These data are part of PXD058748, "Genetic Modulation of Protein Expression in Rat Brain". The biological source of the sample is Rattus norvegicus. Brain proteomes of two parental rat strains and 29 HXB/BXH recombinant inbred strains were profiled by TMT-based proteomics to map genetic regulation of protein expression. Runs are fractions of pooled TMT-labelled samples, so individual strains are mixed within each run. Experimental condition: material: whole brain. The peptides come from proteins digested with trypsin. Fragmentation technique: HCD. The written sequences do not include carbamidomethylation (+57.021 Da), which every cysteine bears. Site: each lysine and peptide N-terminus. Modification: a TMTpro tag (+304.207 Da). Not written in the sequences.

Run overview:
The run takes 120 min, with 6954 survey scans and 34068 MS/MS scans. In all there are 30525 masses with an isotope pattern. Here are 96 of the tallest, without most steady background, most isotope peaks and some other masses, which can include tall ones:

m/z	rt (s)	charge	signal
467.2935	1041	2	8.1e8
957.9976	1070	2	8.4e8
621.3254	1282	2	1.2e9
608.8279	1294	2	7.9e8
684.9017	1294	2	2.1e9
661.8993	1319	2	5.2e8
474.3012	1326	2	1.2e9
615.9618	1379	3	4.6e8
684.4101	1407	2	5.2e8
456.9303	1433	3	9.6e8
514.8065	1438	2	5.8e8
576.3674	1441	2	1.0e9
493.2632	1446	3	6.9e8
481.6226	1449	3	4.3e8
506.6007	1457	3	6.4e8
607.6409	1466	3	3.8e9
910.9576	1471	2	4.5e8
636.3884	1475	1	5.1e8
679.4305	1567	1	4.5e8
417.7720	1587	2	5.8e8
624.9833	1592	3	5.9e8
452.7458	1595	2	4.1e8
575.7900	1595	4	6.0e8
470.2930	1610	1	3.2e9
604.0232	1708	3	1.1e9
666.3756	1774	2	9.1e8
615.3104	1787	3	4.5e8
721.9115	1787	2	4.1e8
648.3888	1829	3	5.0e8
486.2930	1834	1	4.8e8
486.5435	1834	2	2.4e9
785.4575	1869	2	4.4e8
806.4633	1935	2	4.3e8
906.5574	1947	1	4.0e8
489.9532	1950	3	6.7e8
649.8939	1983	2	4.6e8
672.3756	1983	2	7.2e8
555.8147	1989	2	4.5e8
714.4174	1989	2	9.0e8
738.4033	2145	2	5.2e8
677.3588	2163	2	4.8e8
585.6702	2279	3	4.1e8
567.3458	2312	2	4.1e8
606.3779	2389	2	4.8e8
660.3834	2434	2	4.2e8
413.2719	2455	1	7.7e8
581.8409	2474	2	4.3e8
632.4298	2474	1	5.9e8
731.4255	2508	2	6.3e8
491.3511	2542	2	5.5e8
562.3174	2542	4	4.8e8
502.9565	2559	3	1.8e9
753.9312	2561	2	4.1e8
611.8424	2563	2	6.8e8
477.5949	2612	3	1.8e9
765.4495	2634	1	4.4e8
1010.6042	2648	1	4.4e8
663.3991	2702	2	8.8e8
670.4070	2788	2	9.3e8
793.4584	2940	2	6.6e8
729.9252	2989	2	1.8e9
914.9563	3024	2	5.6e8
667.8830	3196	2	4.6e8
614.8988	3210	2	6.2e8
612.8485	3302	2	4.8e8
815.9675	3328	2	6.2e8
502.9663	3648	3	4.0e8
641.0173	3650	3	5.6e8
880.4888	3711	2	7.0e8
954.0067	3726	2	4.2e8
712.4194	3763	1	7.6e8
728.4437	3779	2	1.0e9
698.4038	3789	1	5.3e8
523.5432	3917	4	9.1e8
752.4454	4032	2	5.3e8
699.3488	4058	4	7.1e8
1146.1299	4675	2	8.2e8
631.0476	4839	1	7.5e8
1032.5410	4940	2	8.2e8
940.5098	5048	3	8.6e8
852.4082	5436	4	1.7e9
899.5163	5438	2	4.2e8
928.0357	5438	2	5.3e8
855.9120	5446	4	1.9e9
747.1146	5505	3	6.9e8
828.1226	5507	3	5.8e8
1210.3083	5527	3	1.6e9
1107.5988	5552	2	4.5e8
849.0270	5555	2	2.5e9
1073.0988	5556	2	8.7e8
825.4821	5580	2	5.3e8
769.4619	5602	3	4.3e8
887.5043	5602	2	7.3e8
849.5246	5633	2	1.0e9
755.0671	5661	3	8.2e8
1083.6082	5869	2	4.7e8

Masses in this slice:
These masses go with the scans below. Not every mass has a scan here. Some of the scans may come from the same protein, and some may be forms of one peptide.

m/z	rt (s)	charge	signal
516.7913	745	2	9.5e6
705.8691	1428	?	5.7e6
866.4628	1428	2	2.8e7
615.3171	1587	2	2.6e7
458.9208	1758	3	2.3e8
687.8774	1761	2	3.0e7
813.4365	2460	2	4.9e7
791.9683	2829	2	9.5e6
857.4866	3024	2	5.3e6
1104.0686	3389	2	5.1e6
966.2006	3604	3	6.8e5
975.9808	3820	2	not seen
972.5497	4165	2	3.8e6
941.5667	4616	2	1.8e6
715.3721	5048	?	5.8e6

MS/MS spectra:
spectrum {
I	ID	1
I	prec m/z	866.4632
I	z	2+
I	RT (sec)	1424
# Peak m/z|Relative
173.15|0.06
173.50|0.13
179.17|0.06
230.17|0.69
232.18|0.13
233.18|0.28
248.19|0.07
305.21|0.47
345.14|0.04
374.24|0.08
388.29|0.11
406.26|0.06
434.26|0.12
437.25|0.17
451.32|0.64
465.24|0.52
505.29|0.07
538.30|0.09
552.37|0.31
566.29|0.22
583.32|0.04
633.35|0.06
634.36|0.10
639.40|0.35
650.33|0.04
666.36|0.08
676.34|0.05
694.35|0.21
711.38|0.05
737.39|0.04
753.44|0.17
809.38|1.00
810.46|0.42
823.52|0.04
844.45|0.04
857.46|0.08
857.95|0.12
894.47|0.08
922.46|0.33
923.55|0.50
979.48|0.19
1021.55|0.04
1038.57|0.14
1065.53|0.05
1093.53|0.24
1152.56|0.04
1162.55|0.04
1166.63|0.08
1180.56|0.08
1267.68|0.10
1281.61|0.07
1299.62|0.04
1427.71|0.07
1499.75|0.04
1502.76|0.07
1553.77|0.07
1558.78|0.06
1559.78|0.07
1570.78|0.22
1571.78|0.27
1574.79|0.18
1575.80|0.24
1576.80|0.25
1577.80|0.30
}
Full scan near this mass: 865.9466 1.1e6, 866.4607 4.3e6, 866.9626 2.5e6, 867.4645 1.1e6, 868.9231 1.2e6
Marked peaks: 451.32 = y1 | 552.37 = y2 | 639.40 = y3 | 753.44 = y4 | 810.46 = y5 | 923.55 = y6 | 1038.57 = y7 | 1166.63 = y8 | 1267.68 = y9 | 465.24 = b1 | 566.29 = b2 | 694.35 = b3 | 809.38 = b4 | 922.46 = b5 | 979.48 = b6 | 1093.53 = b7 | 1180.56 = b8 | 1281.61 = b9 | 1021.55 = y7-NH3 | 676.34 = b3-H2O | 1162.55 = b8-H2O | 437.25 = a1 | 538.30 = a2 | 666.36 = a3 | 894.47 = a5 | 1065.53 = a7 | 1152.56 = a8 | 857.46 = p-H2O^2+ | 857.95 = p-NH3^2+ | 345.14 = int. TQD | 305.21 = intact tag
Best match: CTQDLGNSTK - 99%
Protein: Talin 1 (Tln1, G3V852)

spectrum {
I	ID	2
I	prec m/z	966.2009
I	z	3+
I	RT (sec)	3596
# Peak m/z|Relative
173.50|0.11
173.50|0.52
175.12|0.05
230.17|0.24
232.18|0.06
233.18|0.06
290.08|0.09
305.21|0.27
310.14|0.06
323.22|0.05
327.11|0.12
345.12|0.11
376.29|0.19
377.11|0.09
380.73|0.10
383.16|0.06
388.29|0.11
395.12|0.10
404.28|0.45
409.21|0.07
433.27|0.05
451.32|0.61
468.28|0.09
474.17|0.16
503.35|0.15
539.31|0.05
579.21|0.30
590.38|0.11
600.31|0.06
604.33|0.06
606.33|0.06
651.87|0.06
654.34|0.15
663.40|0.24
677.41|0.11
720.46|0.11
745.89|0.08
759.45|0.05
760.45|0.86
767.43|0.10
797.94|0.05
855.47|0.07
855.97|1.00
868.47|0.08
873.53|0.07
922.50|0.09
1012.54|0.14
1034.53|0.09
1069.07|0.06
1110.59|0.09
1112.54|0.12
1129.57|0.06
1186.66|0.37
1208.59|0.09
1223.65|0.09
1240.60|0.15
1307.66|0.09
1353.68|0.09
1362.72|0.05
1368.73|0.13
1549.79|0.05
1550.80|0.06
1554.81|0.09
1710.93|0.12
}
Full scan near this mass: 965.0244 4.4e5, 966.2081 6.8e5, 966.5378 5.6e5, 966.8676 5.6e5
Marked peaks: 451.32 = y1 | 663.40 = y3 | 760.45 = y4 | 380.73 = y4^2+ | 873.53 = y5 | 1186.66 = y8 | 797.94 = y12^2+ | 1110.59 = y18^2+ | 404.28 = b1 | 503.35 = b2 | 590.38 = b3 | 677.41 = b4 | 651.87 = b10^2+ | 1710.93 = b14 | 855.97 = b14^2+ | 1012.54 = b17^2+ | 1069.07 = b18^2+ | 1223.65 = b21^2+ | 376.29 = a1 | 310.14 = int. PPD | 409.21 = int. PPVD | 305.21 = intact tag
Best match: VVSSPSTSPRPPVDPSELPPDK - 90%
Protein: Bridge-like lipid transfer protein family member 1 (Bltp1, F1LVK0)

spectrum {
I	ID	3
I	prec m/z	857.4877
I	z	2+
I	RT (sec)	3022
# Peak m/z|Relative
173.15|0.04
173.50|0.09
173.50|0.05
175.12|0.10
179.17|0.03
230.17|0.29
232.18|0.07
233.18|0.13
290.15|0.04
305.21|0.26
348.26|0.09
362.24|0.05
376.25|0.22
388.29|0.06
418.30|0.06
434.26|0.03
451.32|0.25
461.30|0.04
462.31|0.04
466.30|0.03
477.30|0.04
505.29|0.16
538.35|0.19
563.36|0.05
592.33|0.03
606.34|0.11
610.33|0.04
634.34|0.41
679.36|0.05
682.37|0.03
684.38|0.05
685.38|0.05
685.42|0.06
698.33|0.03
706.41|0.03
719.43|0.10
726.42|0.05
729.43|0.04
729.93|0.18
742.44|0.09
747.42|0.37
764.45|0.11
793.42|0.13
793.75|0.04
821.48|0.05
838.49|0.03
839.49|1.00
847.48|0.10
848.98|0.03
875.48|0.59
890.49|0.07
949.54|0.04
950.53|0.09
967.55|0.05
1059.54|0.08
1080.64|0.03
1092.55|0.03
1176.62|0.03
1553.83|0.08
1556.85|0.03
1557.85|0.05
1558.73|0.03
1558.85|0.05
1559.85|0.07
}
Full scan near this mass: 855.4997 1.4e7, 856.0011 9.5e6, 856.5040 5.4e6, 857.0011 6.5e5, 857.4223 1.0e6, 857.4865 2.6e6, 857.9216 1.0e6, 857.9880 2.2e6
Marked peaks: 451.32 = y1 | 538.35 = y2 | 685.42 = y3 | 742.44 = y4 | 839.49 = y5 | 967.55 = y6 | 1080.64 = y7 | 376.25 = b1 | 505.29 = b2 | 634.34 = b3 | 747.42 = b4 | 875.48 = b5 | 1176.62 = b8 | 821.48 = y5-H2O | 949.54 = y6-H2O | 950.53 = y6-NH3 | 348.26 = a1 | 477.30 = a2 | 606.34 = a3 | 719.43 = a4 | 847.48 = a5 | 848.98 = p-NH3^2+ | 305.21 = intact tag
Best match: AEELQPGFSK - 99%
Protein: Regulator of microtubule dynamics protein 3 (Rmdn3, Q66H15)

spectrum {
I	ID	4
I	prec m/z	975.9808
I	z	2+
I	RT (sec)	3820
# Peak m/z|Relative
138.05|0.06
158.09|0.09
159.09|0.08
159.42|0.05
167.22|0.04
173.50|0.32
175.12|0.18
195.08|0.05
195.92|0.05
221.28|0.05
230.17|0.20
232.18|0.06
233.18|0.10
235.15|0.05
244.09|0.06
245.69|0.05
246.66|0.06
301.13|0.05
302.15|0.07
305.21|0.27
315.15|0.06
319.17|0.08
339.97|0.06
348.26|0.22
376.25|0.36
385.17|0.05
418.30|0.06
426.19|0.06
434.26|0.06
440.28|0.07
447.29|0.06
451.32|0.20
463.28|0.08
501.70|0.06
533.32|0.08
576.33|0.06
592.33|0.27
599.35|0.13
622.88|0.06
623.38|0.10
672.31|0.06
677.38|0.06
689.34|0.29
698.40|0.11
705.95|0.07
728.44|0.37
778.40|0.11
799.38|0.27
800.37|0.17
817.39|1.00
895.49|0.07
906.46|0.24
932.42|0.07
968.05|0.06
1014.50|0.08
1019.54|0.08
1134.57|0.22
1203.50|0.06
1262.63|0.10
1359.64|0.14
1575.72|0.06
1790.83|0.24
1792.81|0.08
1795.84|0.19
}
Marked peaks: 175.12 = y1 | 319.17 = y3 | 689.34 = y6 | 817.39 = y7 | 932.42 = y8 | 1359.64 = y11 | 1575.72 = y13 | 376.25 = b1 | 463.28 = b2 | 592.33 = b3 | 778.40 = b4 | 906.46 = b5 | 1019.54 = b6 | 1134.57 = b7 | 1262.63 = b8 | 158.09 = y1-NH3 | 302.15 = y3-NH3 | 672.31 = y6-NH3 | 799.38 = y7-H2O | 800.37 = y7-NH3 | 348.26 = a1 | 244.09 = int. DQ | 315.15 = int. WQ | 159.09 = Imm-W | 305.21 = intact tag
Best match: ASEWQLDQPSWSGR - 99%
Protein: Adaptin ear-binding coat-associated protein 2 (Necap2, Q6P756)

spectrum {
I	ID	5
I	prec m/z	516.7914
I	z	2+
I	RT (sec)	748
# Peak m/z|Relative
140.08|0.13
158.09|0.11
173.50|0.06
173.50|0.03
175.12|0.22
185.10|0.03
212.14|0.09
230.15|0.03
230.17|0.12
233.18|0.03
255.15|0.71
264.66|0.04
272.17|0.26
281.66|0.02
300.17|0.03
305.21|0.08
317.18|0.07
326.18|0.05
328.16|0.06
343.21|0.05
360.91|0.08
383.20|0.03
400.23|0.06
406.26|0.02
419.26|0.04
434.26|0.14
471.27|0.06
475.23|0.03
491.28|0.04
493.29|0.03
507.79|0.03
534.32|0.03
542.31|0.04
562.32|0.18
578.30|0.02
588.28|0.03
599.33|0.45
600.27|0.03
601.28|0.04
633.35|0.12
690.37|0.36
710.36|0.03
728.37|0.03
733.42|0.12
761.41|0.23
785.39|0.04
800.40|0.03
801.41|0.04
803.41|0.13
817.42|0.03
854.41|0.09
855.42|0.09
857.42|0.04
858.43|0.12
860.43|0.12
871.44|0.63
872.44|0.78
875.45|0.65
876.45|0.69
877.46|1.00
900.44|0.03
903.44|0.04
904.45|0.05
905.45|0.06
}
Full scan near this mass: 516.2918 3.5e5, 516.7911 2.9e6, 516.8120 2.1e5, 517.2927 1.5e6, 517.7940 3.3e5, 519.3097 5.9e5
Marked peaks: 175.12 = y1 | 272.17 = y2 | 343.21 = y3 | 400.23 = y4 | 471.27 = y5 | 542.31 = y6 | 599.33 = y7 | 300.17 = y7^2+ | 434.26 = b1 | 491.28 = b2 | 562.32 = b3 | 633.35 = b4 | 690.37 = b5 | 761.41 = b6 | 158.09 = y1-NH3 | 255.15 = y2-NH3 | 326.18 = y3-NH3 | 383.20 = y4-NH3 | 406.26 = a1 | 534.32 = a3 | 733.42 = a6 | 507.79 = p-H2O^2+ | 305.21 = intact tag
Best match: EGAAGAPR - 99%
Protein: Adaptin ear-binding coat-associated protein 2 (Necap2, Q6P756)

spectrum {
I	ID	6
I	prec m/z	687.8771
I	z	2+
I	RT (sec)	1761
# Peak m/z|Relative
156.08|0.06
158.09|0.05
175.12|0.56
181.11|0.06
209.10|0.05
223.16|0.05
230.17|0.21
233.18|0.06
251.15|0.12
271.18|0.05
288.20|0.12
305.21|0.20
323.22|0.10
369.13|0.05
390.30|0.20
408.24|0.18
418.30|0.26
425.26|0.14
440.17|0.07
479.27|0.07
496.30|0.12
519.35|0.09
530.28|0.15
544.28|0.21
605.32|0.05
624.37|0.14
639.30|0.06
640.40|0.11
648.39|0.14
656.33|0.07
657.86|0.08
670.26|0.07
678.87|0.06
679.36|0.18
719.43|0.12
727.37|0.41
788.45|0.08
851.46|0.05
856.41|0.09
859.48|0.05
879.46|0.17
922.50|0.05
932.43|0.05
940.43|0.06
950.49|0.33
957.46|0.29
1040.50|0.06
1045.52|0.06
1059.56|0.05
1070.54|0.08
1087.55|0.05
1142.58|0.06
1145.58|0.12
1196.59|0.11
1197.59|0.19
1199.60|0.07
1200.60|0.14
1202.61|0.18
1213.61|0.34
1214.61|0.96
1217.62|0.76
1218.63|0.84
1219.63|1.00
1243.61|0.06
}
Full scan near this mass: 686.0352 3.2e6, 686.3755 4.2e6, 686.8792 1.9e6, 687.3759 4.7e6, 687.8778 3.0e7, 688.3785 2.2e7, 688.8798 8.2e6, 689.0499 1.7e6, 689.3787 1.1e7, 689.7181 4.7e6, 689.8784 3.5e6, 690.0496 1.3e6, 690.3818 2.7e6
Marked peaks: 175.12 = y1 | 288.20 = y2 | 425.26 = y3 | 496.30 = y4 | 656.33 = y5 | 727.37 = y6 | 856.41 = y7 | 957.46 = y8 | 418.30 = b1 | 519.35 = b2 | 648.39 = b3 | 719.43 = b4 | 879.46 = b5 | 950.49 = b6 | 1087.55 = b7 | 544.28 = b7^2+ | 158.09 = y1-NH3 | 271.18 = y2-NH3 | 408.24 = y3-NH3 | 479.27 = y4-NH3 | 639.30 = y5-NH3 | 940.43 = y8-NH3 | 390.30 = a1 | 851.46 = a5 | 922.50 = a6 | 1059.56 = a7 | 678.87 = p-H2O^2+ | 679.36 = p-NH3^2+ | 369.13 = int. CAH | 440.17 = int. ACAH | 305.21 = intact tag
Best match: LTEACAHLR - 99%
Protein: Chronophin (Pdxp, Q8VD52)

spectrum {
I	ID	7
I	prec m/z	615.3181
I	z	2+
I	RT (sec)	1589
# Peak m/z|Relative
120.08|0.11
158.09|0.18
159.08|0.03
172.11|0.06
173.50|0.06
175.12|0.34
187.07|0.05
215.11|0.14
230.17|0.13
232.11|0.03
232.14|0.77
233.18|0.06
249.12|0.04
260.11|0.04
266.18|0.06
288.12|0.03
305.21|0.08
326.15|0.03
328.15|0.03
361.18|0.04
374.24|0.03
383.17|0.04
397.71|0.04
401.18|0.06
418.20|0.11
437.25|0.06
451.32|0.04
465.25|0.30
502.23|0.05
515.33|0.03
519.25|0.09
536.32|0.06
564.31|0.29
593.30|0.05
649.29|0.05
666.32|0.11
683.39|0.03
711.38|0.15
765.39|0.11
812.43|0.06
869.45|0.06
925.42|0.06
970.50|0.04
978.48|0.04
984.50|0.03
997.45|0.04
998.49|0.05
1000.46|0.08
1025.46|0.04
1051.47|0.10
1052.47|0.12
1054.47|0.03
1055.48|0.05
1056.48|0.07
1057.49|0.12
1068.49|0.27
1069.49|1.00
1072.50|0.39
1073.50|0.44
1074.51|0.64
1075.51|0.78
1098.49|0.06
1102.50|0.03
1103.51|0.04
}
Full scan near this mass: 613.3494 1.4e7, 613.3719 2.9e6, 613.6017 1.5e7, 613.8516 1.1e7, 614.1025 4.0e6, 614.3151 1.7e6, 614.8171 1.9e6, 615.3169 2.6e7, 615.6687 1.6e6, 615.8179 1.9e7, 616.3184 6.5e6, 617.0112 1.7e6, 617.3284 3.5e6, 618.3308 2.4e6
Marked peaks: 175.12 = y1 | 232.14 = y2 | 361.18 = y3 | 418.20 = y4 | 519.25 = y5 | 666.32 = y6 | 765.39 = y7 | 465.25 = b1 | 564.31 = b2 | 711.38 = b3 | 812.43 = b4 | 869.45 = b5 | 998.49 = b6 | 158.09 = y1-NH3 | 215.11 = y2-NH3 | 401.18 = y4-NH3 | 502.23 = y5-NH3 | 649.29 = y6-NH3 | 437.25 = a1 | 536.32 = a2 | 683.39 = a3 | 970.50 = a6 | 288.12 = int. TGE | 120.08 = Imm-F | 305.21 = intact tag
Best match: CVFTGEGR - 99%
Protein: Peptidylglycine alpha-amidating monooxygenase (Pam, P14925)

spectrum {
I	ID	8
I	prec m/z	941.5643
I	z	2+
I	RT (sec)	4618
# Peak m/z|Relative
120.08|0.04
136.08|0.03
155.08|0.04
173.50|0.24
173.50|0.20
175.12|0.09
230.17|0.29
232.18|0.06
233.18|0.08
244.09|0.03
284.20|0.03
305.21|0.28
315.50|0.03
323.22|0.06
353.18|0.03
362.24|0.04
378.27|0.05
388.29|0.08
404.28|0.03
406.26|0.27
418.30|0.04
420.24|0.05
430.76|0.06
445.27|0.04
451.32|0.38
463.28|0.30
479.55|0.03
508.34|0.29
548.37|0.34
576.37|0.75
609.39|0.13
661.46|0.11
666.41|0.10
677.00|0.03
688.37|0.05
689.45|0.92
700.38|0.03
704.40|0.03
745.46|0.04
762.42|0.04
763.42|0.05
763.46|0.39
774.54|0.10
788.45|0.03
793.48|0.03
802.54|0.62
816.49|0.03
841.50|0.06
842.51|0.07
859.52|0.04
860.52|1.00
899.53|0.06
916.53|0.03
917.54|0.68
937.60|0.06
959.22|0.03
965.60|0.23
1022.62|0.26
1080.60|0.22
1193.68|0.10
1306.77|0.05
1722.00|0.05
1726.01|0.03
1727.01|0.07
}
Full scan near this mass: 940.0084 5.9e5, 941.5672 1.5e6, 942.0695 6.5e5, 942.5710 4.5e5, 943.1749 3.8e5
Marked peaks: 451.32 = y1 | 508.34 = y2 | 609.39 = y3 | 666.41 = y4 | 763.46 = y5 | 860.52 = y6 | 430.76 = y6^2+ | 917.54 = y7 | 1080.60 = y8 | 1193.68 = y9 | 1306.77 = y10 | 406.26 = b1 | 463.28 = b2 | 576.37 = b3 | 689.45 = b4 | 802.54 = b5 | 965.60 = b6 | 1022.62 = b7 | 745.46 = y5-H2O | 842.51 = y6-H2O | 899.53 = y7-H2O | 445.27 = b2-H2O | 378.27 = a1 | 548.37 = a3 | 661.46 = a4 | 774.54 = a5 | 937.60 = a6 | 155.08 = int. GP | 284.20 = int. GIL | 353.18 = int. PPGT | 136.08 = Imm-Y | 305.21 = intact tag
Best match: TGILLYGPPGTGK - 99%
Protein: a variant or close relative of Transitional endoplasmic reticulum ATPase (Vcp, P46462)

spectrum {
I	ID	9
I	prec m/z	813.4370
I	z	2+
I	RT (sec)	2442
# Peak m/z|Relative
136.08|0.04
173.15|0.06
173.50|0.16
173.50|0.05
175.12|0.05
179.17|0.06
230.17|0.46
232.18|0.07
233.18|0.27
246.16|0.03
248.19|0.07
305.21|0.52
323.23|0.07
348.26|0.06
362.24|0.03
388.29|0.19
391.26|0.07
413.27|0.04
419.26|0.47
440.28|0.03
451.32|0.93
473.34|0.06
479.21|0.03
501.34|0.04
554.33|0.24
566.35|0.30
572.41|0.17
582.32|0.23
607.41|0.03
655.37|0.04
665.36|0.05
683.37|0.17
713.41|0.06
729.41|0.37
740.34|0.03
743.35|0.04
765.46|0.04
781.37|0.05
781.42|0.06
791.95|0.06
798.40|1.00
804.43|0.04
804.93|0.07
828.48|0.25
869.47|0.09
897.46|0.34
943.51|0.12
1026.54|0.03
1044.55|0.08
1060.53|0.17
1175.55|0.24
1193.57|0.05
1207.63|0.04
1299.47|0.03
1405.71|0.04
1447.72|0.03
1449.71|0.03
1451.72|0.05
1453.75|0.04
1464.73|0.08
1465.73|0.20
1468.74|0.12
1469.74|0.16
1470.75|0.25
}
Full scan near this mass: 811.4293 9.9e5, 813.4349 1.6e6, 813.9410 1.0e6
Marked peaks: 451.32 = y1 | 566.35 = y2 | 729.41 = y3 | 828.48 = y4 | 943.51 = y5 | 1044.55 = y6 | 1207.63 = y7 | 419.26 = b1 | 582.32 = b2 | 683.37 = b3 | 798.40 = b4 | 897.46 = b5 | 1060.53 = b6 | 1175.55 = b7 | 1026.54 = y6-H2O | 665.36 = b3-H2O | 781.37 = b4-NH3 | 391.26 = a1 | 554.33 = a2 | 655.37 = a3 | 869.47 = a5 | 804.43 = p-H2O^2+ | 804.93 = p-NH3^2+ | 479.21 = int. YTDV | 136.08 = Imm-Y | 305.21 = intact tag
Best match: NYTDVYDK - 99%
Protein: Guanine deaminase (Gda, Q9WTT6)

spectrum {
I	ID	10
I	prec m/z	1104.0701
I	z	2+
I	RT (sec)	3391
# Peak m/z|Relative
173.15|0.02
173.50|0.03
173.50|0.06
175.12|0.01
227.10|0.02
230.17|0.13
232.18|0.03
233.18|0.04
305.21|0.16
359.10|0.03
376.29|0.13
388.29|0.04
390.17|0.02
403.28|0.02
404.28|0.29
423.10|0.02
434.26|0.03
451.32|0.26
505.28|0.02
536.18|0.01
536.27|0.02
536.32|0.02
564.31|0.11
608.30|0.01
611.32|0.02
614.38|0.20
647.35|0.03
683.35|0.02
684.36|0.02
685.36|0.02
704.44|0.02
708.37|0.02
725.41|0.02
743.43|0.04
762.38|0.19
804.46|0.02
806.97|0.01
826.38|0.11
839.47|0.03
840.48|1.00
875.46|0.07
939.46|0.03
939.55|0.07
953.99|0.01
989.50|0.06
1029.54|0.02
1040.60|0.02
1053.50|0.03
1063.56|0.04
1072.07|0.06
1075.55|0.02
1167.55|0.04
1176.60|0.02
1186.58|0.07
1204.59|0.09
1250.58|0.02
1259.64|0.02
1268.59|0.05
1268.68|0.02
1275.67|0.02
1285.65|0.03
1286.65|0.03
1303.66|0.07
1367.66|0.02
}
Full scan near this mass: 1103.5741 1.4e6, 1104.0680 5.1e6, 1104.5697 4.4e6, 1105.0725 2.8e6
Marked peaks: 451.32 = y1 | 614.38 = y2 | 743.43 = y3 | 840.48 = y4 | 939.55 = y5 | 1040.60 = y6 | 1268.68 = y8 | 404.28 = b1 | 564.31 = b2 | 826.38 = b4 | 939.46 = b5 | 1053.50 = b6 | 1167.55 = b7 | 1268.59 = b8 | 1367.66 = b9 | 725.41 = y3-H2O | 647.35 = b3-CH4SO | 762.38 = b4-CH4SO | 875.46 = b5-CH4SO | 989.50 = b6-CH4SO | 1204.59 = b8-CH4SO | 1250.58 = b8-H2O | 1303.66 = b9-CH4SO | 376.29 = a1 | 536.32 = a2 | 683.35 = a3 | 1072.07 = p-CH4SO^2+ | 227.10 = int. PE | 390.17 = int. PEY | 423.10 = int. CM(ox)D | 536.18 = int. CM(ox)DL | 305.21 = intact tag
Best match: VCM(ox)DLNNTVPEYK - 99%
Protein: Guanine deaminase (Gda, Q9WTT6)

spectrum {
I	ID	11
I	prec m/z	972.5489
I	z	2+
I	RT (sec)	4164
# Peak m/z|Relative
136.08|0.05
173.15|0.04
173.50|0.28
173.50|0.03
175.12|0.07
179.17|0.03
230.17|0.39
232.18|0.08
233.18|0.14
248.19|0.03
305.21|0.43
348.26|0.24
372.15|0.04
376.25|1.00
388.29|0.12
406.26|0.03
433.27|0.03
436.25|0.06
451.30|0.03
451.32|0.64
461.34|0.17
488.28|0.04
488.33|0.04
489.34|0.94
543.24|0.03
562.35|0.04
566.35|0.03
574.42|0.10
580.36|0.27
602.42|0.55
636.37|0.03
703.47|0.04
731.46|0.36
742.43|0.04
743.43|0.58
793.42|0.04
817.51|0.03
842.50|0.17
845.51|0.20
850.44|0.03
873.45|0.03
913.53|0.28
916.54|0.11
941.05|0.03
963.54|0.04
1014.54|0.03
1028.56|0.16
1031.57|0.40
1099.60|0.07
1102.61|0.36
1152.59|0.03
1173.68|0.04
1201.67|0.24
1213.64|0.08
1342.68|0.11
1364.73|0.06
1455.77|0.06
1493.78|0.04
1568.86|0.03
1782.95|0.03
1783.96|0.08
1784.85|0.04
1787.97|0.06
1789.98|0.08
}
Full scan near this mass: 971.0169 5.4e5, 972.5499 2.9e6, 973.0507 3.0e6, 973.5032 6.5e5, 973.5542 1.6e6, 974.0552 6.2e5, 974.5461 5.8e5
Marked peaks: 451.32 = y1 | 580.36 = y2 | 743.43 = y3 | 842.50 = y4 | 913.53 = y5 | 1028.56 = y6 | 1099.60 = y7 | 1213.64 = y8 | 1342.68 = y9 | 1455.77 = y10 | 1568.86 = y11 | 376.25 = b1 | 489.34 = b2 | 602.42 = b3 | 731.46 = b4 | 845.51 = b5 | 916.54 = b6 | 1031.57 = b7 | 1102.61 = b8 | 1201.67 = b9 | 1364.73 = b10 | 1493.78 = b11 | 562.35 = y2-H2O | 1014.54 = b7-NH3 | 348.26 = a1 | 461.34 = a2 | 574.42 = a3 | 703.47 = a4 | 817.51 = a5 | 1173.68 = a9 | 372.15 = int. NADA | 136.08 = Imm-Y | 305.21 = intact tag
Best match: ALIENADAVYEK - 99%
Protein: Phosphoinositide phospholipase C (Plcl2, F1M324)

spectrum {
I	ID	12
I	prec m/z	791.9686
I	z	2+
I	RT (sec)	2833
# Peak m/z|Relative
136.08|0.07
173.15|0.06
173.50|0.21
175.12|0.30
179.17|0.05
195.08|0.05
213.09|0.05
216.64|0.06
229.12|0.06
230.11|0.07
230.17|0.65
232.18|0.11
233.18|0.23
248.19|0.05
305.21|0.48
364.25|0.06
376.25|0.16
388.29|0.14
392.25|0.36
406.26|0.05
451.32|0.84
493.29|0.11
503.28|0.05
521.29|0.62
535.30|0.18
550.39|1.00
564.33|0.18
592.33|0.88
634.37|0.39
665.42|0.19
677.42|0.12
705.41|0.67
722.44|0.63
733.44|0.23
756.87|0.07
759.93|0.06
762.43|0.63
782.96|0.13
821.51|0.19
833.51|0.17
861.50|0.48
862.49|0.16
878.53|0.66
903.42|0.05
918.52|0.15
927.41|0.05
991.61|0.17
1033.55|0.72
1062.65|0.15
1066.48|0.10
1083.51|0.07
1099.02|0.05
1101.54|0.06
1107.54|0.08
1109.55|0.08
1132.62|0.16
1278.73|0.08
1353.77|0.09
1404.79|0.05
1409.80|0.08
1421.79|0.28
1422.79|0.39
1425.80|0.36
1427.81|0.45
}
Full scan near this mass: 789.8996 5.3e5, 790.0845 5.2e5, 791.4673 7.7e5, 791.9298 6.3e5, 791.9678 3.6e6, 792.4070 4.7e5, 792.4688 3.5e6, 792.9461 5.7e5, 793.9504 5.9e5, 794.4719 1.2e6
Marked peaks: 451.32 = y1 | 550.39 = y2 | 665.42 = y3 | 722.44 = y4 | 821.51 = y5 | 878.53 = y6 | 991.61 = y7 | 1062.65 = y8 | 392.25 = b1 | 521.29 = b2 | 592.33 = b3 | 705.41 = b4 | 762.43 = b5 | 861.50 = b6 | 918.52 = b7 | 1033.55 = b8 | 1132.62 = b9 | 503.28 = b2-H2O | 364.25 = a1 | 493.29 = a2 | 564.33 = a3 | 677.42 = a4 | 833.51 = a6 | 782.96 = p-H2O^2+ | 305.21 = intact tag
Best match: SEALGVGDVK - 99%
Protein: Testin (Tes, Q2LAP6)

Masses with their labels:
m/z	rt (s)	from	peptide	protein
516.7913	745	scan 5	EGAAGAPR	Necap2
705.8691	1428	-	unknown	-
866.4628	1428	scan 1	CTQDLGNSTK	Tln1
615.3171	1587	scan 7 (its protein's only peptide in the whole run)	CVFTGEGR	Pam (rests on one peptide)
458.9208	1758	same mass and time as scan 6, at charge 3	LTEACAHLR	Pdxp
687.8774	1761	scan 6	LTEACAHLR	Pdxp
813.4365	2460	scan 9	NYTDVYDK	Gda
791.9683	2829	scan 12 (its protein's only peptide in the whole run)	SEALGVGDVK	Tes (rests on one peptide)
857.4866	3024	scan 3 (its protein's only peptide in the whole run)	AEELQPGFSK	Rmdn3 (rests on one peptide)
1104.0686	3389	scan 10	VCM(ox)DLNNTVPEYK	Gda
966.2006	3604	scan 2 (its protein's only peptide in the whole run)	VVSSPSTSPRPPVDPSELPPDK	Bltp1 (rests on one peptide)
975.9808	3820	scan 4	ASEWQLDQPSWSGR	Necap2
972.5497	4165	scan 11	ALIENADAVYEK	Plcl2
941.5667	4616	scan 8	TGILLYGPPGTGK	a variant or close relative of Vcp
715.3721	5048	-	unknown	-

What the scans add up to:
- Scans 4 and 5: 2 peptides of Adaptin ear-binding coat-associated protein 2 (Necap2, Q6P756). These scans cover residues 32-45 and 169-176 of its 263 residues.
- Scans 9 and 10: 2 peptides of Guanine deaminase (Gda, Q9WTT6). These scans cover residues 169-181 and 260-267 of its 454 residues.